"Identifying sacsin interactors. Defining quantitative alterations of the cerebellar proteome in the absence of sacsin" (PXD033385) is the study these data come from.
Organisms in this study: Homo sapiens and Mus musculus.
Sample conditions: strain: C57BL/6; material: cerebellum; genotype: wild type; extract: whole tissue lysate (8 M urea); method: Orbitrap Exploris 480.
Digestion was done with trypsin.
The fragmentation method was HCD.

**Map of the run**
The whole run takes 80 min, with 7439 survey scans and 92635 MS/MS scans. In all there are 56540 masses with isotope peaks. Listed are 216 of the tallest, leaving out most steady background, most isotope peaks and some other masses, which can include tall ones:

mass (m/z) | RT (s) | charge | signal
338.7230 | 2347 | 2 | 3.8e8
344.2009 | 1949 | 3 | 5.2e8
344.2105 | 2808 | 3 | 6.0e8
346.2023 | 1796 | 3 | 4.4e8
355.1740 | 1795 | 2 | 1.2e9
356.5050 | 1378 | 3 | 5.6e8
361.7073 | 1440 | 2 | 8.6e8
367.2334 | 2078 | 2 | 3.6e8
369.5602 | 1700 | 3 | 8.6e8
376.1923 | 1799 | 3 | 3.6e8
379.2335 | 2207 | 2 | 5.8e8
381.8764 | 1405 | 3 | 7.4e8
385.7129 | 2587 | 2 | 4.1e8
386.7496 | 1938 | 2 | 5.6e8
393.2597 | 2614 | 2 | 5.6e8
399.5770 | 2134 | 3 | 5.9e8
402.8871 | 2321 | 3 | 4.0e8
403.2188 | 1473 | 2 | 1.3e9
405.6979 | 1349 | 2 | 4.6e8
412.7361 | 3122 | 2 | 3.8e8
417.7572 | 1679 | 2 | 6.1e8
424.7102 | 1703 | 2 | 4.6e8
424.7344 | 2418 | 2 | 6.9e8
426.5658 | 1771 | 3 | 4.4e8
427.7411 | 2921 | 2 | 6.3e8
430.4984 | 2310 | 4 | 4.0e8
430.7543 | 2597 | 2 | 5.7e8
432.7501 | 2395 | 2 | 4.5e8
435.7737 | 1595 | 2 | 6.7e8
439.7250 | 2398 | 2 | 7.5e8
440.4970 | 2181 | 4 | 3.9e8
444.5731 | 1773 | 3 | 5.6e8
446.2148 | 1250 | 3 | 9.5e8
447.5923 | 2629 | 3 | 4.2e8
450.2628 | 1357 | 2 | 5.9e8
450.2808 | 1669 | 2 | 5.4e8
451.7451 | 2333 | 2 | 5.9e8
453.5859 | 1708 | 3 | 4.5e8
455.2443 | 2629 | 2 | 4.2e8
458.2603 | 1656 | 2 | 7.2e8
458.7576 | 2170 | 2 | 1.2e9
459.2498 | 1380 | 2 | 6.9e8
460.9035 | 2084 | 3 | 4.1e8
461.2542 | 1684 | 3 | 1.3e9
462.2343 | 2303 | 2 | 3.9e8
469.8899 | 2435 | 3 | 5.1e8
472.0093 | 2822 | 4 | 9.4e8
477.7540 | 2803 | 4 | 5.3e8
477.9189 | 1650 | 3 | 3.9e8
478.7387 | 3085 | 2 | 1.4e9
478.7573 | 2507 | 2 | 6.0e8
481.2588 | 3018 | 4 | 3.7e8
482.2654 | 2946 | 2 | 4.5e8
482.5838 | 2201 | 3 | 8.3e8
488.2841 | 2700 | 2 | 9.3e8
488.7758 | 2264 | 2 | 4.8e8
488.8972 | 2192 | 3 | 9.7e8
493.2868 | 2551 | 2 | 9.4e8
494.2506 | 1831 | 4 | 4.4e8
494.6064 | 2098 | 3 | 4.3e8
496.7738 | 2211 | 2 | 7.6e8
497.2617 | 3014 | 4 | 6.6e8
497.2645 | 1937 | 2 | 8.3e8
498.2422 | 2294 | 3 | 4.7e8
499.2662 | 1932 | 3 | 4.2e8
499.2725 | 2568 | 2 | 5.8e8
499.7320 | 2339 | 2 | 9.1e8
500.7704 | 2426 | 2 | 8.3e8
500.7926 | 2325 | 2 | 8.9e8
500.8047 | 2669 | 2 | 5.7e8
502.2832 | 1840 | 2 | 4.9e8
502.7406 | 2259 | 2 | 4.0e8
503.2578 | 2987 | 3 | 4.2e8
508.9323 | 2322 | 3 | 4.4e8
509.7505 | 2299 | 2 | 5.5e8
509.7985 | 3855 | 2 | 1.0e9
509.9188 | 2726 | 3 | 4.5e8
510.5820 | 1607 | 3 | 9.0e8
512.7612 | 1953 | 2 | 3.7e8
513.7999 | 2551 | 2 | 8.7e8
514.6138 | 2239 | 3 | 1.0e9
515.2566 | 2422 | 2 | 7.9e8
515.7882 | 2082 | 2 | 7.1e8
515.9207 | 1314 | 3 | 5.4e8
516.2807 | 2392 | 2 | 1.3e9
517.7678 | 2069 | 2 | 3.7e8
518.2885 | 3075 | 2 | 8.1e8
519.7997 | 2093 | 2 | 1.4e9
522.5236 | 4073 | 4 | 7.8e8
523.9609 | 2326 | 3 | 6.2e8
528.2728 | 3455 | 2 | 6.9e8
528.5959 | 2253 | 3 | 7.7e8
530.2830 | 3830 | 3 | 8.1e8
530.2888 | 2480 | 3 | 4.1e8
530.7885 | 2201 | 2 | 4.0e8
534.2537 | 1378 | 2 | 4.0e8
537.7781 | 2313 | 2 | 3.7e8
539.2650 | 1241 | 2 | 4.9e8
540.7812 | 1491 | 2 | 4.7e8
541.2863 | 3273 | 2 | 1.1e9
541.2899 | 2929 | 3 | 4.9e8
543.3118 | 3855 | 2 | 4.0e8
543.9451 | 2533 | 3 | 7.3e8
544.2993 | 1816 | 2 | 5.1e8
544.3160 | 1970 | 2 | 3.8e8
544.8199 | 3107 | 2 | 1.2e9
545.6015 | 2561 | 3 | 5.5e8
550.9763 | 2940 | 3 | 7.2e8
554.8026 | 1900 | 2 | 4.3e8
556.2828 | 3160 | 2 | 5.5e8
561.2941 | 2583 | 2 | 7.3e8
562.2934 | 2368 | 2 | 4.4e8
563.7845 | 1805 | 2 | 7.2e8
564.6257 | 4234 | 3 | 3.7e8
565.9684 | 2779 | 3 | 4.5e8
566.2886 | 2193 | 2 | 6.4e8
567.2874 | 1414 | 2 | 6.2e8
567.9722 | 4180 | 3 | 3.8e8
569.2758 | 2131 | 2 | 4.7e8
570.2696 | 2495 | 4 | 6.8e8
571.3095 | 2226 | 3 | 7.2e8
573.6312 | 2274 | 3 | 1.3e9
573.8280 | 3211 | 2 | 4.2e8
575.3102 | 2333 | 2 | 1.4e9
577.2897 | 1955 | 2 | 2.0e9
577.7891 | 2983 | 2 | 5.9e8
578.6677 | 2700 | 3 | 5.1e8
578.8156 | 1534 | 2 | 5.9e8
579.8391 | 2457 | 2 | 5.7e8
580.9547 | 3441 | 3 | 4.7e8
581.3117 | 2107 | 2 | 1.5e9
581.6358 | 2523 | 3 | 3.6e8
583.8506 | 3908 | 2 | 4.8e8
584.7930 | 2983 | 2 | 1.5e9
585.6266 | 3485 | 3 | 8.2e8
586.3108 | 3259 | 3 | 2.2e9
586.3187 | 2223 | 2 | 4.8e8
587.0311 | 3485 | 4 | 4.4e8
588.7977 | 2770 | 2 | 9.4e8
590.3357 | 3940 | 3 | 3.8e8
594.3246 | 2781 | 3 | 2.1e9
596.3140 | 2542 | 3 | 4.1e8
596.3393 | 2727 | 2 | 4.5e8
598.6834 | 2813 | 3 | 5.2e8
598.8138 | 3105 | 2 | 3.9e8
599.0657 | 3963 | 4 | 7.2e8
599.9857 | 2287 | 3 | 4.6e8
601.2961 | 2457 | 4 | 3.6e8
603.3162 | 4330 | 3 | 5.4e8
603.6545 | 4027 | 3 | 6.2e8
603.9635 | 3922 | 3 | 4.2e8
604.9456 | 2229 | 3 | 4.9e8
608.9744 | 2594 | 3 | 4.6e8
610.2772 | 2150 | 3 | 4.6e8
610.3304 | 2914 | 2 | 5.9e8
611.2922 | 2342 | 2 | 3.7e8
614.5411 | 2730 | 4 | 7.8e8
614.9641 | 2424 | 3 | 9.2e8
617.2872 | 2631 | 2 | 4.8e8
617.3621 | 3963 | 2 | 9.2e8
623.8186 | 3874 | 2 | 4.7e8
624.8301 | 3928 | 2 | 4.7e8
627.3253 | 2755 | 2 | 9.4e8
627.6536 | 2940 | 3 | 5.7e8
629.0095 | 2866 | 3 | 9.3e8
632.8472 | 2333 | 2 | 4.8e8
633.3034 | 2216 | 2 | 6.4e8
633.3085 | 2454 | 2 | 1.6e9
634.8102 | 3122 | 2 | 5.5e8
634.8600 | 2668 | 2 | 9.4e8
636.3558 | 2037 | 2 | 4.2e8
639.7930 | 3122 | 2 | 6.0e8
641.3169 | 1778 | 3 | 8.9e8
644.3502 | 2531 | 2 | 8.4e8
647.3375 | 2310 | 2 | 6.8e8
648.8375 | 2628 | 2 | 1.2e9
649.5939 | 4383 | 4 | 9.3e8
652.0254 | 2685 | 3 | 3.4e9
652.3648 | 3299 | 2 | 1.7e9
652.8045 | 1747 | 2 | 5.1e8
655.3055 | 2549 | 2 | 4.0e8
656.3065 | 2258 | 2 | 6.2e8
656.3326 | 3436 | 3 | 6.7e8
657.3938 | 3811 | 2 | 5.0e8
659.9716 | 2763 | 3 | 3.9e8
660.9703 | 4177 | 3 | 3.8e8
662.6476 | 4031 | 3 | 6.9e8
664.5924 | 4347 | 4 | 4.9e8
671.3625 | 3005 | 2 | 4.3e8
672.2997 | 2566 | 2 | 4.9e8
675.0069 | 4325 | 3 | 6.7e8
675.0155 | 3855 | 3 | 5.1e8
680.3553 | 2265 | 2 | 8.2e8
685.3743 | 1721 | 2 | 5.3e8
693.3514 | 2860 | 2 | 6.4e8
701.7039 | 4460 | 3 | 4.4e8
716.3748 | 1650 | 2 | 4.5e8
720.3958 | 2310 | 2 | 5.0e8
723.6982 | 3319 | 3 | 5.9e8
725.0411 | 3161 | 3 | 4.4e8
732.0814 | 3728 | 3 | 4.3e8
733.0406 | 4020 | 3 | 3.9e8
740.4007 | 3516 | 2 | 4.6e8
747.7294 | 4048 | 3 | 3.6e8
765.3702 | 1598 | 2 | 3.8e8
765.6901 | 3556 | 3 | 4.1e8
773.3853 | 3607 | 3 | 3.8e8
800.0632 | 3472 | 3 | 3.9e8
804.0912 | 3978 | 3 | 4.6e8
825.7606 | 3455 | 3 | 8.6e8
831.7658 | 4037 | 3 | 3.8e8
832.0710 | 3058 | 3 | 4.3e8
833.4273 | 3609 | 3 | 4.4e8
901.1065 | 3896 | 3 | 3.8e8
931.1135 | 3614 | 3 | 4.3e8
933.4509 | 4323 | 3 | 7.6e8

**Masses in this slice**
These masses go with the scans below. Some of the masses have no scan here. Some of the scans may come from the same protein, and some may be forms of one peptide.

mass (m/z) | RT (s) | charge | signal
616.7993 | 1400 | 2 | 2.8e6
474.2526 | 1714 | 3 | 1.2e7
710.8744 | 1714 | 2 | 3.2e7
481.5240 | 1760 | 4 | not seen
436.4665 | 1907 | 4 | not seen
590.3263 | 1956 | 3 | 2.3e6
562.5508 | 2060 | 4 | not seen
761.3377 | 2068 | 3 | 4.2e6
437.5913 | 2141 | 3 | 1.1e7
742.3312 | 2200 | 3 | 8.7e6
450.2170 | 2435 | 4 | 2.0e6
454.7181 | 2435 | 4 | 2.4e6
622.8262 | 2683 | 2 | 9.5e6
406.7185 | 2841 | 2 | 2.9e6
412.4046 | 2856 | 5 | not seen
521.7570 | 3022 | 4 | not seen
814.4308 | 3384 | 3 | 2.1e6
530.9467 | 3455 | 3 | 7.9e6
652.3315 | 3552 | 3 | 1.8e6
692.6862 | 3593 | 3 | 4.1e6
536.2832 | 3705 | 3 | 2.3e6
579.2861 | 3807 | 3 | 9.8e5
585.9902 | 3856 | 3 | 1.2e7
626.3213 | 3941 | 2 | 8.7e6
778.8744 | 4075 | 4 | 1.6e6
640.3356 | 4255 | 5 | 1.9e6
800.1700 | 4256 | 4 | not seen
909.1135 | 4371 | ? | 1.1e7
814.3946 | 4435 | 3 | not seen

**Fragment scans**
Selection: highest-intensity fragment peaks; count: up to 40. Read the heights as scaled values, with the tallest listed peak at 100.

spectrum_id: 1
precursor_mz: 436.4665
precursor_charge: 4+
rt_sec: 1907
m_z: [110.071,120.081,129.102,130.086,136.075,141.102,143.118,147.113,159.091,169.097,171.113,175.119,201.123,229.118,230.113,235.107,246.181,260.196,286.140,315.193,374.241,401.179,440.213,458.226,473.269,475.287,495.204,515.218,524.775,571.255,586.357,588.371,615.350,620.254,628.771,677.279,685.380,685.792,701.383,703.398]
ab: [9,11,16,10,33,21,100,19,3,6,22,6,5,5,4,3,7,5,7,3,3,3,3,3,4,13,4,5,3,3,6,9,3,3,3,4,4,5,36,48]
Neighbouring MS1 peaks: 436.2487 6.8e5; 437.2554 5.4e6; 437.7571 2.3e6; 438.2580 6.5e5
Ranked matches:
  DRENYDRGYSNLLK (prob. 90%)
Identified fragments: 147.113 y1; 260.196 y2; 401.179 b3; 515.218 b4; 628.771 b10++; 685.792 b11++; 129.102 y1-H2O; 130.086 y1-NH3; 524.775 y9-NH3++; 495.204 b8-NH3++; 620.254 b10-NH3++; 677.279 b11-NH3++; 136.075 imm Y
Likely also present: GIDLTQVK [z=2] - 171.113 b2; 246.181 y2; 286.140 b3; 374.241 y3; 475.287 y4; 588.371 y5; 703.398 y6

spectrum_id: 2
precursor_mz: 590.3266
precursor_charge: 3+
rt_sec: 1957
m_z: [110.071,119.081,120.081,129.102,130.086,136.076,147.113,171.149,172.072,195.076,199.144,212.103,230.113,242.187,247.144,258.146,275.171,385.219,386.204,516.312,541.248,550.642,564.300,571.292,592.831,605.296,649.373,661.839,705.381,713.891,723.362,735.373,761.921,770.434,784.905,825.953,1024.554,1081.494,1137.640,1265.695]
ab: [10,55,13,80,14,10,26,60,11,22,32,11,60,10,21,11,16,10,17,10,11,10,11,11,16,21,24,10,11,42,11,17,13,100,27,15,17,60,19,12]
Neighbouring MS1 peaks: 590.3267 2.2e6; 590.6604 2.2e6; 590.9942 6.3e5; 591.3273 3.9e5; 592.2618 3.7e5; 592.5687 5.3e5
Ranked matches:
  TQLEINGRNNLIQQK (prob. 99%)
Identified fragments: 147.113 y1; 275.171 y2; 516.312 y4; 592.831 y10++; 649.373 y11++; 713.891 y12++; 770.434 y13++; 230.113 b2; 129.102 y1-H2O; 130.086 y1-NH3; 258.146 y2-NH3; 385.219 y3-H2O; 386.204 y3-NH3; 705.381 y12-NH3++; 761.921 y13-NH3++; 825.953 y14-NH3++; 212.103 b2-H2O; 172.072 int NG

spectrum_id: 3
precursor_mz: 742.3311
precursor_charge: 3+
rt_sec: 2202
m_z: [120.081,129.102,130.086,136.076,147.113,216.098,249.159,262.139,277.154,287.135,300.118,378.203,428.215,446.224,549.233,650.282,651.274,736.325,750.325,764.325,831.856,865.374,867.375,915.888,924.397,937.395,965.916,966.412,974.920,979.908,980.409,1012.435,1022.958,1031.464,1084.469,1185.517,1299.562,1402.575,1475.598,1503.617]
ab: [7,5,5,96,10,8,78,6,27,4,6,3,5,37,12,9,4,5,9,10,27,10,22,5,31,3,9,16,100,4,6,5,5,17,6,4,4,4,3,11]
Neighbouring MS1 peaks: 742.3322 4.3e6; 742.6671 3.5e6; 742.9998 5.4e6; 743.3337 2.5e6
Ranked matches:
  YLTNAYSRDEFTNTCPSDK (prob. 99%)
Identified fragments: 147.113 y1; 262.139 y2; 446.224 y4; 549.233 y5; 650.282 y6; 764.325 y7; 865.374 y8; 1012.435 y9; 750.325 y13++; 831.856 y14++; 867.375 y15++; 924.397 y16++; 974.920 y17++; 1031.464 y18++; 277.154 b2; 378.203 b3; 129.102 y1-H2O; 130.086 y1-NH3; 428.215 y4-H2O; 915.888 y16-NH3++; 965.916 y17-H2O++; 966.412 y17-NH3++; 1022.958 y18-NH3++; 249.159 a2; 736.325 parent-H2O+++; 216.098 int TN; 287.135 int TNA; 300.118 int PSD; 120.081 imm F; 136.076 imm Y

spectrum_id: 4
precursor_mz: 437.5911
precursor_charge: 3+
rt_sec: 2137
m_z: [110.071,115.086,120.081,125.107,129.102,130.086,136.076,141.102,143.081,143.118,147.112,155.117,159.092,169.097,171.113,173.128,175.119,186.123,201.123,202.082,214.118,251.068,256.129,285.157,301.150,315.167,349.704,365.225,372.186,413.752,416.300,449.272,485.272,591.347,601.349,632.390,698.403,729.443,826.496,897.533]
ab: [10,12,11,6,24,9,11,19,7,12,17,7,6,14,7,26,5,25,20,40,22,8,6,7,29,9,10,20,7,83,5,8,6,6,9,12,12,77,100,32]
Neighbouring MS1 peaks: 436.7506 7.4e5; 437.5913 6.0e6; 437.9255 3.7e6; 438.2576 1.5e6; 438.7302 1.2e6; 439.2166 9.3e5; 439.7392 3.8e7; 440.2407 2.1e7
Ranked matches:
  LSNVAPPCILRK (prob. 99%)
Identified fragments: 147.112 y1; 416.300 y3; 632.390 y5; 729.443 y6; 365.225 y6++; 826.496 y7; 413.752 y7++; 897.533 y8; 449.272 y8++; 201.123 b2; 315.167 b3; 485.272 b5; 129.102 y1-H2O; 130.086 y1-NH3; 173.128 a2; 141.102 int AP-CO; 143.118 int VA-CO; 169.097 int AP; 171.113 int VA; 186.123 int NV-CO; 202.082 int SN; 214.118 int NV; 285.157 int NVA; 301.150 int SNV; 372.186 int SNVA

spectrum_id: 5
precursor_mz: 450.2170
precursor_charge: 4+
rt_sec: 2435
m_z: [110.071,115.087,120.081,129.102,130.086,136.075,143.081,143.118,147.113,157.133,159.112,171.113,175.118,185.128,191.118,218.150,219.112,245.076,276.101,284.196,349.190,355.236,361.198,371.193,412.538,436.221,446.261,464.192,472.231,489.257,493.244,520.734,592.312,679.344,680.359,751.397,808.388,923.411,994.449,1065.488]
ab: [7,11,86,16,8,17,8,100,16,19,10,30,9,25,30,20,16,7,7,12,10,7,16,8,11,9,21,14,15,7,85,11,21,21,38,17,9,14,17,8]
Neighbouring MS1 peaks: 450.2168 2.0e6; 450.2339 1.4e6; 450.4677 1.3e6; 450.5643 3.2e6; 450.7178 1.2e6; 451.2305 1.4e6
Ranked matches:
  E[-18.0106]FMDRHEIPTAQWR (prob. 15%)
  EFMDRHE[-18.0106]IPTAQWR (prob. 15%)
  EFMD[-18.0106]RHEIPTAQWR (prob. 10%)
  another sequence or form (prob. 60%)
Identified fragments, taking the likeliest candidate: 175.118 y1; 361.198 y2; 489.257 y3; 464.192 b7++; 520.734 b8++; 472.231 y3-NH3; 110.071 imm H; 120.081 imm F

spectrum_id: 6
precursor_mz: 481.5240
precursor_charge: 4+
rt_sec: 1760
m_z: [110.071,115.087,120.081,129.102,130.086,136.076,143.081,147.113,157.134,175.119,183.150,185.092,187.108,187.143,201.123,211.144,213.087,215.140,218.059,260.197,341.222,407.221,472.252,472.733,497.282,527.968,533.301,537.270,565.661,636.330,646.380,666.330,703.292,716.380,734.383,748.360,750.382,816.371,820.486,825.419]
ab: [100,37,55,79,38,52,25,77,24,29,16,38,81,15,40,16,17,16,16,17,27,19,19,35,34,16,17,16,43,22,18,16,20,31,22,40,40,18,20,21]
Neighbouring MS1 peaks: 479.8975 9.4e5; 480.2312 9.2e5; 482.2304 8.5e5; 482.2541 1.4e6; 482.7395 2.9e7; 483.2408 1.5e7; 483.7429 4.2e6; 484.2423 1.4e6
Ranked matches:
  SLFSSPERAKYLGNLIK (prob. 90%)
Identified fragments: 147.113 y1; 260.197 y2; 187.143 y3++; 820.486 y7; 201.123 b2; 129.102 y1-H2O; 130.086 y1-NH3; 120.081 imm F; 136.076 imm Y

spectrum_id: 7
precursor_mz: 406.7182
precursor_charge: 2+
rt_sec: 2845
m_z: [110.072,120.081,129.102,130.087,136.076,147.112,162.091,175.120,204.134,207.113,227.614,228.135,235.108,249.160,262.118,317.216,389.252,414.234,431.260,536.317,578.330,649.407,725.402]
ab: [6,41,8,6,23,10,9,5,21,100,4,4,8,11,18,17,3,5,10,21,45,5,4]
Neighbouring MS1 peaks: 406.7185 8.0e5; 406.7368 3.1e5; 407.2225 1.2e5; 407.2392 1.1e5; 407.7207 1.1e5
Ranked matches:
  SFFNLGK (prob. 99%)
Identified fragments: 147.112 y1; 204.134 y2; 317.216 y3; 431.260 y4; 578.330 y5; 725.402 y6; 235.108 b2; 129.102 y1-H2O; 130.087 y1-NH3; 414.234 y4-NH3; 207.113 a2; 228.135 int NL; 262.118 int FN; 120.081 imm F

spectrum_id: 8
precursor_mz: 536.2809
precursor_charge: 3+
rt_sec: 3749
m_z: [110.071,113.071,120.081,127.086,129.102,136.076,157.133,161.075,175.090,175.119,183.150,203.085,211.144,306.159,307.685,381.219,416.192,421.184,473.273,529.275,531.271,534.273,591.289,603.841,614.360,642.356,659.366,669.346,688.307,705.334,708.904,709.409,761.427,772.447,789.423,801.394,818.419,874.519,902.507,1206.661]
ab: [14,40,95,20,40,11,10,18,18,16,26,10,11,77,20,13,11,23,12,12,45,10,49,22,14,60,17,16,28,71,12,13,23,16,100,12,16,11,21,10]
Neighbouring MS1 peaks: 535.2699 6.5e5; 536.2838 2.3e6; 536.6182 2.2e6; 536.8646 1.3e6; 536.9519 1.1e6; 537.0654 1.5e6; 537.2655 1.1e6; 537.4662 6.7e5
Ranked matches:
  SGDRILFLNGLDMR (prob. 99%)
Identified fragments: 175.119 y1; 306.159 y2; 421.184 y3; 534.273 y4; 591.289 y5; 705.334 y6; 818.419 y7; 416.192 b4; 529.275 b5; 642.356 b6; 789.423 b7; 902.507 b8; 688.307 y6-NH3; 801.394 y7-NH3; 531.271 y9-NH3++; 614.360 a6; 761.427 a7; 874.519 a8; 120.081 imm F

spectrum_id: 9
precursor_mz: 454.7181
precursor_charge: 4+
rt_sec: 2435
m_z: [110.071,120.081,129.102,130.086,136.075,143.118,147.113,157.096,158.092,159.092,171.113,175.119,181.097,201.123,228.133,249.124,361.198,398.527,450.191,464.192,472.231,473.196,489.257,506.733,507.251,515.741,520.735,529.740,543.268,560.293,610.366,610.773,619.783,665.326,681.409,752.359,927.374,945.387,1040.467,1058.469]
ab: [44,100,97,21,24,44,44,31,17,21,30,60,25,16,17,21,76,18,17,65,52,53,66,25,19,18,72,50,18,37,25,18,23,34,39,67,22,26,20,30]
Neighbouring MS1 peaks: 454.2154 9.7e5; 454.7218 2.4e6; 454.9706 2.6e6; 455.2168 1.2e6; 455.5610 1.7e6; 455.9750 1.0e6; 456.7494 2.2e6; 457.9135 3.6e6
Ranked matches:
  EFMDRHEIPTAQWR (prob. 90%)
Identified fragments: 175.119 y1; 361.198 y2; 489.257 y3; 560.293 y4; 945.387 b7; 473.196 b7++; 1058.469 b8; 529.740 b8++; 158.092 y1-NH3; 472.231 y3-NH3; 543.268 y4-NH3; 927.374 b7-H2O; 464.192 b7-H2O++; 1040.467 b8-H2O; 520.735 b8-H2O++; 619.783 b10-H2O++; 249.124 a2; 110.071 imm H; 120.081 imm F; 159.092 imm W

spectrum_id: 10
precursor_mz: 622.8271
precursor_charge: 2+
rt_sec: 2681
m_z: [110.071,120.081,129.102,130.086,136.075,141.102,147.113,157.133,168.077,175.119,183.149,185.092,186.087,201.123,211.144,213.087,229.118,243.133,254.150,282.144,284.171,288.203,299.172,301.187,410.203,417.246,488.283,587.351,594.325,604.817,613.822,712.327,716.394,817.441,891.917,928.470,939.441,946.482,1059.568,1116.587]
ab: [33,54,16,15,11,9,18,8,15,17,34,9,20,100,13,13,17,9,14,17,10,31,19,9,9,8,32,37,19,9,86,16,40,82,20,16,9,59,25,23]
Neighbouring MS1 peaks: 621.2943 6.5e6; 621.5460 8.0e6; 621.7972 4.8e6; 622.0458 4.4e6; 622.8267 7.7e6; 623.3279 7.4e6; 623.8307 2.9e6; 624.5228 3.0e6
Ranked matches:
  QGLETEVAELR (prob. 99%)
Identified fragments: 175.119 y1; 288.203 y2; 417.246 y3; 488.283 y4; 587.351 y5; 716.394 y6; 817.441 y7; 946.482 y8; 1059.568 y9; 1116.587 y10; 186.087 b2; 299.172 b3; 928.470 y8-H2O; 168.077 b2-H2O; 282.144 b3-NH3; 410.203 b4-H2O; 939.441 b9-H2O; 613.822 parent-H2O++; 201.123 int EV-CO; 229.118 int EV; 243.133 int LE

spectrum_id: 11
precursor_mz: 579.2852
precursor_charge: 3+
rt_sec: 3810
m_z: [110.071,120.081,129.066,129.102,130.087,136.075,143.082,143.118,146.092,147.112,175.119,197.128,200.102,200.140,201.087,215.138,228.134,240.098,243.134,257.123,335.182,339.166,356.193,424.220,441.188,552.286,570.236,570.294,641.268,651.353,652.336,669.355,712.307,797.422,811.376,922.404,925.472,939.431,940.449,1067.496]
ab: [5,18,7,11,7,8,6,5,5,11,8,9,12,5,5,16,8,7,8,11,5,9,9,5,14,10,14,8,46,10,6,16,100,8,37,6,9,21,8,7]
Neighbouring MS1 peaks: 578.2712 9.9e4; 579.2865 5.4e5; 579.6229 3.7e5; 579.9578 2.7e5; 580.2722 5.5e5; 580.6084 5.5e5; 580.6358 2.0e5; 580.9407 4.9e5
Ranked matches:
  ELAQQVQQVAAEYCR (prob. 99%)
Identified fragments: 175.119 y1; 441.188 y3; 570.236 y4; 641.268 y5; 712.307 y6; 811.376 y7; 939.431 y8; 1067.496 y9; 243.134 b2; 570.294 b5; 669.355 b6; 797.422 b7; 925.472 b8; 922.404 y8-NH3; 424.220 b4-H2O; 552.286 b5-H2O; 651.353 b6-H2O; 652.336 b6-NH3; 215.138 a2; 143.082 int AA; 200.102 int AQ; 200.140 int QV-CO; 201.087 int AE; 228.134 int QV; 257.123 int QQ; 356.193 int QQV; 136.075 imm Y

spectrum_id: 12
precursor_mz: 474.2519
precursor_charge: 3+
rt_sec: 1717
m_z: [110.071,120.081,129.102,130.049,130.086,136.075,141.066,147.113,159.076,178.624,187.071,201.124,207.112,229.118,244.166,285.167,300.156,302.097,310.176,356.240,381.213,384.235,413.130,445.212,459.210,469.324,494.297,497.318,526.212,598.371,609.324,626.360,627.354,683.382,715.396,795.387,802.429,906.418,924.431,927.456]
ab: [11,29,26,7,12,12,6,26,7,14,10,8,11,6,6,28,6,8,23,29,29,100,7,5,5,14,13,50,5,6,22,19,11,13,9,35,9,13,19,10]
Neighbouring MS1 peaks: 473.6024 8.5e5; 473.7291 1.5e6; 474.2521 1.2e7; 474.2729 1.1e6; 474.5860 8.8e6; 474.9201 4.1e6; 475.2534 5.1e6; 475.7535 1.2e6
Ranked matches:
  RQVLEGEDIAYK (prob. 99%)
Identified fragments: 147.113 y1; 310.176 y2; 381.213 y3; 494.297 y4; 609.324 y5; 795.387 y7; 924.431 y8; 285.167 b2; 384.235 b3; 497.318 b4; 626.360 b5; 683.382 b6; 927.456 b8; 129.102 y1-H2O; 130.086 y1-NH3; 906.418 y8-H2O; 356.240 a3; 469.324 a4; 598.371 a5; 159.076 int EG-CO; 187.071 int EG; 201.124 int DI-CO; 229.118 int DI; 300.156 int LEG; 302.097 int GED; 136.075 imm Y

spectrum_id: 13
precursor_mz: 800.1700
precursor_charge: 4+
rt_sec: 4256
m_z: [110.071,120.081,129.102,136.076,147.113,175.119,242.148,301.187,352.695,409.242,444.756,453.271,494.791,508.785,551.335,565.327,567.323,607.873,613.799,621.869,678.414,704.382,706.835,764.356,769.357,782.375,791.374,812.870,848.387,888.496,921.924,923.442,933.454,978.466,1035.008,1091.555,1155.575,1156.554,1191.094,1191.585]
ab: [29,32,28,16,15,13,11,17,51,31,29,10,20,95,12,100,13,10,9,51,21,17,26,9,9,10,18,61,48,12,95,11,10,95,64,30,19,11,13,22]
Ranked matches:
  RLEPAHLAQLLLFAPDADEEQRYQAFR (prob. 99%)
Identified fragments: 175.119 y1; 613.799 y9++; 706.835 y11++; 812.870 y13++; 848.387 y14++; 921.924 y15++; 978.466 y16++; 1035.008 y17++; 1091.555 y18++; 1155.575 y19++; 1191.094 y20++; 567.323 b5; 704.382 b6; 352.695 b6++; 409.242 b7++; 888.496 b8; 444.756 b8++; 508.785 b9++; 565.327 b10++; 621.869 b11++; 678.414 b12++; 242.148 int QL; 110.071 imm H; 120.081 imm F; 136.076 imm Y

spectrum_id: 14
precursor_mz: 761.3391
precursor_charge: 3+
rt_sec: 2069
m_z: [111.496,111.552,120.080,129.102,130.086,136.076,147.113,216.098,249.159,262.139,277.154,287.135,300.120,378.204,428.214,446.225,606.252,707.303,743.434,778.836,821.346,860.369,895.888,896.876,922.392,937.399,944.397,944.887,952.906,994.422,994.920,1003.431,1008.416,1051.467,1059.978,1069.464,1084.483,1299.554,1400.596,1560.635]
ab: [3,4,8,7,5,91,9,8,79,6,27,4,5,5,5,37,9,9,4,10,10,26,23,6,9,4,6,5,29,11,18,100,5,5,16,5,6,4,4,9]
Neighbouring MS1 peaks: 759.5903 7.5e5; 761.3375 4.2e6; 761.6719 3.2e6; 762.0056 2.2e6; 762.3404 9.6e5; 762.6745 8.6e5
Against scan 3, this peptide measures about 57.02 Da heavier. Recurring here: scan 3's b2, b3, y1, y2 and y4. Moved by the same mass: scan 3's y5 to 606.252, y6 to 707.303, y7 to 821.346, y8 to 922.392, y9 to 1069.464.
Ranked matches:
  YLTNAYSRDEFTNTC[+57.0215]PSDK (prob. 99%)
Identified fragments: 147.113 y1; 262.139 y2; 446.225 y4; 606.252 y5; 707.303 y6; 821.346 y7; 922.392 y8; 1069.464 y9; 778.836 y13++; 860.369 y14++; 895.888 y15++; 952.906 y16++; 1003.431 y17++; 1059.978 y18++; 277.154 b2; 378.204 b3; 129.102 y1-H2O; 130.086 y1-NH3; 428.214 y4-H2O; 944.397 y16-NH3++; 994.422 y17-H2O++; 994.920 y17-NH3++; 249.159 a2; 216.098 int TN; 287.135 int TNA; 300.120 int PSD; 120.080 imm F; 136.076 imm Y

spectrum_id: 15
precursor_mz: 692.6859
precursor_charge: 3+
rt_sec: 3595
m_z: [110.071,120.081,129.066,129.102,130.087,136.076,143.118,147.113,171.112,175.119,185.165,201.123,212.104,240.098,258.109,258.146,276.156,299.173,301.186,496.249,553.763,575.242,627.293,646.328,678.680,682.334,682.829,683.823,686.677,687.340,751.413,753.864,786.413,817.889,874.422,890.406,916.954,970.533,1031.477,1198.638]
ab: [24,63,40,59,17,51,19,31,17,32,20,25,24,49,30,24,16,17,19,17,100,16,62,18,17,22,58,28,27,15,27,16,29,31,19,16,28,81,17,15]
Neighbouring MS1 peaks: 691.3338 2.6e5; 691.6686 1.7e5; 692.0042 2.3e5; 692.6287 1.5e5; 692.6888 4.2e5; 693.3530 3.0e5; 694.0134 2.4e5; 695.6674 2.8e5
Ranked matches:
  SRDTDRFLDALSEQLGPR (prob. 99%)
Identified fragments: 175.119 y1; 786.413 y7; 970.533 y9; 1198.638 y11; 751.413 y13++; 916.954 y16++; 575.242 b5; 496.249 b8++; 553.763 b9++; 753.864 b13++; 817.889 b14++; 874.422 b15++; 686.677 parent-H2O+++; 143.118 int LG-CO; 171.112 int LG; 201.123 int LS; 240.098 int EQ-H2O; 258.109 int EQ; 299.173 int QLG; 120.081 imm F

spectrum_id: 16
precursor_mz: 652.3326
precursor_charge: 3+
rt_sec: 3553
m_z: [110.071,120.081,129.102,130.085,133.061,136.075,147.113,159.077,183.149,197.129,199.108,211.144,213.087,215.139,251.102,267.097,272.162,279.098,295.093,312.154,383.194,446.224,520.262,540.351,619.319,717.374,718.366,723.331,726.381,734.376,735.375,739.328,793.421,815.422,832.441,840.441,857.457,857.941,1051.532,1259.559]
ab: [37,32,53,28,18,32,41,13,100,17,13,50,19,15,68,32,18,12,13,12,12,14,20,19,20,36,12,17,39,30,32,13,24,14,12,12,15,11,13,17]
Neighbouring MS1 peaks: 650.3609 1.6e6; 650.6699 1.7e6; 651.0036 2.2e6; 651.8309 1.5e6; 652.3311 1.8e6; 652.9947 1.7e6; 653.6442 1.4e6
Ranked matches:
  SALLPTIPETEDEISPDK (prob. 90%)
Identified fragments: 147.113 y1; 446.224 y4; 1259.559 y11; 159.077 b2; 272.162 b3; 129.102 y1-H2O; 130.085 y1-NH3

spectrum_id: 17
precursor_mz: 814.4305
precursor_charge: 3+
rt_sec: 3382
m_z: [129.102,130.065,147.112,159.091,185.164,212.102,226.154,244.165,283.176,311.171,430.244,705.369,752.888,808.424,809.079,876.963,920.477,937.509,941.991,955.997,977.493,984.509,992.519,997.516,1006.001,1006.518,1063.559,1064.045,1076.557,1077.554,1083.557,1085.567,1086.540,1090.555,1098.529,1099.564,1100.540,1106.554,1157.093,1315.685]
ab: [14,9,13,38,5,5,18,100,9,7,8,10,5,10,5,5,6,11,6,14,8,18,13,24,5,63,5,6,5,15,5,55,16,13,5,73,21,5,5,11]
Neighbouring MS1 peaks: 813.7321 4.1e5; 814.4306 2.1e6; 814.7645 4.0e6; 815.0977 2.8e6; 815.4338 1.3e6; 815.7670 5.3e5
Ranked matches:
  IVDQIRPDRQTLMWSATWPK (prob. 90%)
Identified fragments: 147.112 y1; 244.165 y2; 430.244 y3; 752.888 y12++; 705.369 y17+++; 937.509 b8; 876.963 b14++; 920.477 b15++; 955.997 b16++; 1006.518 b17++; 1099.564 b18++; 129.102 y1-H2O; 226.154 y2-H2O; 984.509 y16-H2O++; 1106.554 y18-NH3++; 997.516 b17-H2O++; 1090.555 b18-H2O++; 185.164 a2; 808.424 parent-H2O+++; 159.091 imm W

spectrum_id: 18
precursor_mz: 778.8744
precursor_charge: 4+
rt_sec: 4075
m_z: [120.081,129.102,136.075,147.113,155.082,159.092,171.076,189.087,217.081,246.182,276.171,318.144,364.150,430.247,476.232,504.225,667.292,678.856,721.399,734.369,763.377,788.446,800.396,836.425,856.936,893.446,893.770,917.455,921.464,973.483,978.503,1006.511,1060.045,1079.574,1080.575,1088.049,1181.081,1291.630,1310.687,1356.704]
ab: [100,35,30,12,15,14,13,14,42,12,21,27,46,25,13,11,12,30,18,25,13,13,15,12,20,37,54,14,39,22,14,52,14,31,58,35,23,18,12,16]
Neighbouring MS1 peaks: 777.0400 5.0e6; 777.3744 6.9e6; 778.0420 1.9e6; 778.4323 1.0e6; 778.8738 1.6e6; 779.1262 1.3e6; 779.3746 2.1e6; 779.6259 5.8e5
Ranked matches:
  TDFAPGYWYGIELDQPTGKHDGSVFGVR (prob. 90%)
Identified fragments: 721.399 y7; 836.425 y8; 973.483 y9; 1356.704 y13; 678.856 y13++; 800.396 y15++; 856.936 y16++; 921.464 y17++; 1006.511 y19++; 1088.049 y20++; 1181.081 y21++; 893.446 y24+++; 217.081 b2; 364.150 b3; 734.369 y14-NH3++; 189.087 a2; 155.082 int PG; 318.144 int PGY; 504.225 int PGYW; 667.292 int PGYWY; 120.081 imm F; 136.075 imm Y; 159.092 imm W

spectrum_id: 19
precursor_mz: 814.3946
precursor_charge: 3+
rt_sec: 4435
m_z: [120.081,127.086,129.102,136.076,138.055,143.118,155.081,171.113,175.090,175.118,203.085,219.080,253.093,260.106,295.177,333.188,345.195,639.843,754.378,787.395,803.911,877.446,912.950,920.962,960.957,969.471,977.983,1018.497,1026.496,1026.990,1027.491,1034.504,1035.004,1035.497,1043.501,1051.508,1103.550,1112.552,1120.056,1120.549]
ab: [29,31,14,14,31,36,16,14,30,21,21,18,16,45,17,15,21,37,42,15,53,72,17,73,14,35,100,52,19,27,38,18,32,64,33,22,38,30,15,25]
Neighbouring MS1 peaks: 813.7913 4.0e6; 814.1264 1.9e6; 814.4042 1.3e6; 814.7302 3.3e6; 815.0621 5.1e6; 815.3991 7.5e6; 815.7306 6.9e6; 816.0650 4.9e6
Ranked matches: unknown

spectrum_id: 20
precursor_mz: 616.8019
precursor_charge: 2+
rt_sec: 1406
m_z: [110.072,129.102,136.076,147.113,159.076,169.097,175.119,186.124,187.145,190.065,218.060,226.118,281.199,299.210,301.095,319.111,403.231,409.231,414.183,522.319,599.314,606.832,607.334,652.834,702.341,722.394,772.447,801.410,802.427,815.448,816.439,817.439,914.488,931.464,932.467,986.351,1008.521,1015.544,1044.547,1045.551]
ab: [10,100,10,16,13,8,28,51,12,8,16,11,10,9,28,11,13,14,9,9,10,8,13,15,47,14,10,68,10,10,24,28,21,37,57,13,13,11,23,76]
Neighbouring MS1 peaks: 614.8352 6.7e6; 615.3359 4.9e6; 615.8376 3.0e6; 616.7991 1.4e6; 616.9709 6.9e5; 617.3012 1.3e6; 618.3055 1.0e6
Ranked matches:
  NCTIVSPDAGGAK (prob. 99%)
Identified fragments: 147.113 y1; 403.231 y5; 702.341 y8; 801.410 y9; 914.488 y10; 1015.544 y11; 218.060 b2; 319.111 b3; 129.102 y1-H2O; 301.095 b3-H2O; 414.183 b4-H2O; 190.065 a2

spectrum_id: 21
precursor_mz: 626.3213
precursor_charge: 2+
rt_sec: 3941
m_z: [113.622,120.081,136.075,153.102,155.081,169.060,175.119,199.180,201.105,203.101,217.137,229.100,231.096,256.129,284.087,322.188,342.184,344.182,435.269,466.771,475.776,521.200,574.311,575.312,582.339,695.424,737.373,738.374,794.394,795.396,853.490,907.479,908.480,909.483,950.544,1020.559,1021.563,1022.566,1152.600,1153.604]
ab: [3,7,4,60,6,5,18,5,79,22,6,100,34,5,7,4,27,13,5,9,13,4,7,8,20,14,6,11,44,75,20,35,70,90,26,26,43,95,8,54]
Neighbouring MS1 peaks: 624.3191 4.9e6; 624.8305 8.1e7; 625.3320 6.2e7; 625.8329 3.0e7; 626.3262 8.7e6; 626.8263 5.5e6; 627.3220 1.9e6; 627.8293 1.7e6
Ranked matches:
  EGDPGTIFLFR (prob. 90%)
Identified fragments: 175.119 y1; 322.188 y2; 435.269 y3; 582.339 y4; 695.424 y5; 853.490 y7; 950.544 y8; 475.776 y8++; 466.771 y8-H2O++; 169.060 b2-H2O; 284.087 b3-H2O; 120.081 imm F
Likely also present: PMILGYWNVR [z=2] - 229.100 b2; 342.184 b3; 574.311 y4; 737.373 y5; 794.394 y6; 907.479 y7; 1020.559 y8

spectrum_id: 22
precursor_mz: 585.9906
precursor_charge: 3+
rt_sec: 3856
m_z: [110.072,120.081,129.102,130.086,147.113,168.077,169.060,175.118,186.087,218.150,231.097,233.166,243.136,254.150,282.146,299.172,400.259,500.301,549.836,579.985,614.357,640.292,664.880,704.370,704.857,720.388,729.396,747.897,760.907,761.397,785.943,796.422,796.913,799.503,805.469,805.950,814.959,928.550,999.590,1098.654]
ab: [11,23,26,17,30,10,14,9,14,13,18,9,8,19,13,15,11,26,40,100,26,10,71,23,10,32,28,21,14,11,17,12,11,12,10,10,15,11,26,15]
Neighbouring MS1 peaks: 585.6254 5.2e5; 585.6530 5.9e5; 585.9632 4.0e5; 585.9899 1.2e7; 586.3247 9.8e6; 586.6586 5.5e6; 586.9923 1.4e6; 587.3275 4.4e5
Compared with scan 10, the neutral mass is about 511.31 Da heavier. The peaks in common include scan 10's b2 and b3. Shifted by that mass: that scan's y2 to 799.503 (y7 here), y3 to 928.550 (y8 here), y4 to 999.590 (y9 here), y5 to 1098.654 (y10 here).
Ranked matches:
  QGLETEVAELRAQLAK (prob. 99%)
Identified fragments: 147.113 y1; 218.150 y2; 799.503 y7; 400.259 y7++; 928.550 y8; 999.590 y9; 500.301 y9++; 1098.654 y10; 549.836 y10++; 614.357 y11++; 664.880 y12++; 729.396 y13++; 785.943 y14++; 186.087 b2; 299.172 b3; 129.102 y1-H2O; 130.086 y1-NH3; 720.388 y13-H2O++; 805.950 y15-NH3++; 168.077 b2-H2O; 169.060 b2-NH3; 282.146 b3-NH3; 640.292 b6-H2O; 704.370 b13-H2O++; 704.857 b13-NH3++; 760.907 b14-H2O++; 761.397 b14-NH3++; 796.422 b15-H2O++; 796.913 b15-NH3++; 579.985 parent-H2O+++; 231.097 int ET; 243.136 int LE

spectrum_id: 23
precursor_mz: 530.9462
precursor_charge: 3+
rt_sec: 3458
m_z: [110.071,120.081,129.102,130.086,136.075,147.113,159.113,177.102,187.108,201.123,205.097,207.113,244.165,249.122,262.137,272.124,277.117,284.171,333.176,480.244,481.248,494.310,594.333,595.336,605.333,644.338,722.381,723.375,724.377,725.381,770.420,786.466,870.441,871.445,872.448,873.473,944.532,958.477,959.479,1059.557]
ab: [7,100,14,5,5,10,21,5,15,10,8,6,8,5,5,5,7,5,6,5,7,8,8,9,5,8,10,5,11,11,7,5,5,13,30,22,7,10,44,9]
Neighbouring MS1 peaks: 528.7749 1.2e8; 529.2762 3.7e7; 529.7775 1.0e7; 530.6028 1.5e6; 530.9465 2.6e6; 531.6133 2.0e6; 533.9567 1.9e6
Ranked matches:
  FGVDLDASTWRVPK (prob. 99%)
Identified fragments: 147.113 y1; 244.165 y2; 786.466 y6; 944.532 y8; 1059.557 y9; 644.338 y11++; 722.381 y13++; 205.097 b2; 129.102 y1-H2O; 130.086 y1-NH3; 177.102 a2; 272.124 int GVD; 120.081 imm F

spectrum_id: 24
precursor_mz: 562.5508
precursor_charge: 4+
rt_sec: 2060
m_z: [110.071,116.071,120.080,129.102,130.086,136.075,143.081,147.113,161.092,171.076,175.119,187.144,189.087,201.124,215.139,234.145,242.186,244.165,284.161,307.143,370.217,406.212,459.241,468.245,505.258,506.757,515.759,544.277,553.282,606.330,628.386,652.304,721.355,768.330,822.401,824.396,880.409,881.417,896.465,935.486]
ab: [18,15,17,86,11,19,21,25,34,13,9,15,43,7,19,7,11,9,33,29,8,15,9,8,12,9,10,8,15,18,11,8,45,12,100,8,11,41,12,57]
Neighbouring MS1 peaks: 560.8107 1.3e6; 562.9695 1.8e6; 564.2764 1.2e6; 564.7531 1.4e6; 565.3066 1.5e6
Ranked matches: no reliable match
Part of the spectrum fits: STLTDSLVC[+57.0215]K [z=2] - 147.113 y1; 189.087 b2; 307.143 y2; 406.212 y3; 606.330 y5; 721.355 y6; 822.401 y7; 935.486 y8

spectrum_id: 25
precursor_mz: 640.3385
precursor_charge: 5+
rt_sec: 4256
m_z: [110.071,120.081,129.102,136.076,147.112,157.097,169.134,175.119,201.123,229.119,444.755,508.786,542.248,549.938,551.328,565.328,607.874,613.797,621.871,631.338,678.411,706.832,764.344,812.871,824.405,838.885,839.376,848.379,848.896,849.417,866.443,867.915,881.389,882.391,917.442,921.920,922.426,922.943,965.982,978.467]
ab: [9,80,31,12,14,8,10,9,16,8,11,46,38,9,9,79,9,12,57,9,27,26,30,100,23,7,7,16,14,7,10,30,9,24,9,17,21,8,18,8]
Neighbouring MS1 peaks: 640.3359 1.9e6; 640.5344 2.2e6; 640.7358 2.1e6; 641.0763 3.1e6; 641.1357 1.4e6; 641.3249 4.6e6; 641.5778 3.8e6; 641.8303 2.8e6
Same neutral mass as scan 13, in a different charge state and at about the same time. Recurring here: that scan's b11++, b12++, y1, y9++, y11++, y13++, y15++ and y16++.
Ranked matches:
  RLEPAHLAQLLLFAPDADEEQRYQAFR (prob. 90%)
Identified fragments: 175.119 y1; 613.797 y9++; 706.832 y11++; 764.344 y12++; 812.871 y13++; 542.248 y13+++; 921.920 y15++; 978.467 y16++; 444.755 b8++; 508.786 b9++; 565.328 b10++; 621.871 b11++; 678.411 b12++; 839.376 y14-H2O++; 110.071 imm H; 120.081 imm F; 136.076 imm Y; 922.426 y15++ iso1

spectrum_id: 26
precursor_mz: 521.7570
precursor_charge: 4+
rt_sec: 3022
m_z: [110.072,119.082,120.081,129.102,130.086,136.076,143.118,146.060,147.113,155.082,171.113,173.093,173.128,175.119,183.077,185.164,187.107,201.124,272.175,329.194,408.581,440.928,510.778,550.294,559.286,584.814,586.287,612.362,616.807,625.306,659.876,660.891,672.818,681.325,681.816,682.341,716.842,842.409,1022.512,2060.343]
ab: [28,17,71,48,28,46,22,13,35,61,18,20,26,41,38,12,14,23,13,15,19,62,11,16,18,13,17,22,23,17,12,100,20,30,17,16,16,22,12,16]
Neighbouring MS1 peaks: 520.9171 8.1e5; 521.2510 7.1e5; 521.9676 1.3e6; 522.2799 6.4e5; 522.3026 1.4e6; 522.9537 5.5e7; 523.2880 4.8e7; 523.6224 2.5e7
Ranked matches: no reliable match

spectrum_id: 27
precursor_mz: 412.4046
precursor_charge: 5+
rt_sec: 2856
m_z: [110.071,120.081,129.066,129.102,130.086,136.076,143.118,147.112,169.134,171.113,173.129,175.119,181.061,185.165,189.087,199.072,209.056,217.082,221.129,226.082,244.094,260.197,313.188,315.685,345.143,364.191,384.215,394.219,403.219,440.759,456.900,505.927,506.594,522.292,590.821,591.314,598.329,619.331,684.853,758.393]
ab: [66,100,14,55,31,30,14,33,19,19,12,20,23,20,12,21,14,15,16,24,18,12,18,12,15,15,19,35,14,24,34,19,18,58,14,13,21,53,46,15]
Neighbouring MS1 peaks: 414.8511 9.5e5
Ranked matches:
  ENPTTFMGHYLHEVARR (prob. 99%)
Identified fragments: 175.119 y1; 315.685 y5++; 384.215 y6++; 440.759 y7++; 522.292 y8++; 590.821 y9++; 394.219 y9+++; 619.331 y10++; 684.853 y11++; 456.900 y11+++; 758.393 y12++; 505.927 y12+++; 244.094 b2; 226.082 b2-H2O; 143.118 int VA-CO; 171.113 int VA; 110.071 imm H; 120.081 imm F; 136.076 imm Y

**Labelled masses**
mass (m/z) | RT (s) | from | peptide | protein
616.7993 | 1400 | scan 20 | NCTIVSPDAGGAK | Prps1
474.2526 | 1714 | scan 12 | RQVLEGEDIAYK | Lmnb2
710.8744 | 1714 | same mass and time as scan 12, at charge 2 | RQVLEGEDIAYK | Lmnb2
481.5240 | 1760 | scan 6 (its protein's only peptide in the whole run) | SLFSSPERAKYLGNLIK | Ranbp17 (rests on one peptide)
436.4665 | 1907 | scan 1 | DRENYDRGYSNLLK | Ddx5
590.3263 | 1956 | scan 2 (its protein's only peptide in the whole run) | TQLEINGRNNLIQQK | Mbnl1 (or a close relative) (rests on one peptide)
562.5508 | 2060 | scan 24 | unknown | -
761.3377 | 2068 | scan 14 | YLTNAYSRDEFTNTC[+57.0215]PSDK | Clic4
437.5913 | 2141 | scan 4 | LSNVAPPCILRK | Mapre3
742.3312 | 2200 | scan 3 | YLTNAYSRDEFTNTCPSDK | Clic4
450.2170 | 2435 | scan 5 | E[-18.0106]FMDRHEIPTAQWR (only a guess) | Gart, if the peptide is right
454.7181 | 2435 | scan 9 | EFMDRHEIPTAQWR | Gart
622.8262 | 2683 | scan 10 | QGLETEVAELR | Lmnb2
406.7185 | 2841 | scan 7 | SFFNLGK | Arhgap32
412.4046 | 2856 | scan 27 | ENPTTFMGHYLHEVARR | Alb
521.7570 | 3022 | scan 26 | unknown | -
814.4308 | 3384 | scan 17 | IVDQIRPDRQTLMWSATWPK | Ddx5 (or a close relative)
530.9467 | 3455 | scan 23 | FGVDLDASTWRVPK | Gart
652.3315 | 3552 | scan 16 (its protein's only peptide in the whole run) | SALLPTIPETEDEISPDK | Crbn (rests on one peptide)
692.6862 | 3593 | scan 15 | SRDTDRFLDALSEQLGPR | Grid2ip
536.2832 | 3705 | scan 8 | SGDRILFLNGLDMR | Grid2ip
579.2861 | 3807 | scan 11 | ELAQQVQQVAAEYCR | Ddx5
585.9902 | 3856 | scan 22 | QGLETEVAELRAQLAK | Lmnb2
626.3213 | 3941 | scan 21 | EGDPGTIFLFR | Rmnd1
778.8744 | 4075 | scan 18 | TDFAPGYWYGIELDQPTGKHDGSVFGVR | Clip3
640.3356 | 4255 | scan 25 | RLEPAHLAQLLLFAPDADEEQRYQAFR | Grid2ip
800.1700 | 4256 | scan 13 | RLEPAHLAQLLLFAPDADEEQRYQAFR | Grid2ip
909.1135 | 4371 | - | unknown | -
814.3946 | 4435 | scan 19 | unknown | -

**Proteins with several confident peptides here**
- Scans 1, 11 and 17: 3 peptides of Probable ATP-dependent RNA helicase DDX5 (Ddx5, Q61656). These scans cover residues 178-192, 265-284 and 510-523 of its 614 residues. 1 of the peptides could also come from a close relative.
- Scans 8, 13, 15 and 25: 3 peptides of Delphilin (Grid2ip, Q0QWG9). These scans cover residues 306-319, 668-685 and 920-946 of its 1203 residues.
- Scans 9 and 23: 2 peptides of Trifunctional purine biosynthetic protein adenosine-3 (Gart, Q64737). These scans cover residues 112-125 and 698-711 of its 1010 residues. Scan 5 may belong here too.
- Scans 10, 12 and 22: 3 peptides of Lamin-B2 (Lmnb2, P21619). These scans cover residues 149-164 and 481-492 of its 596 residues.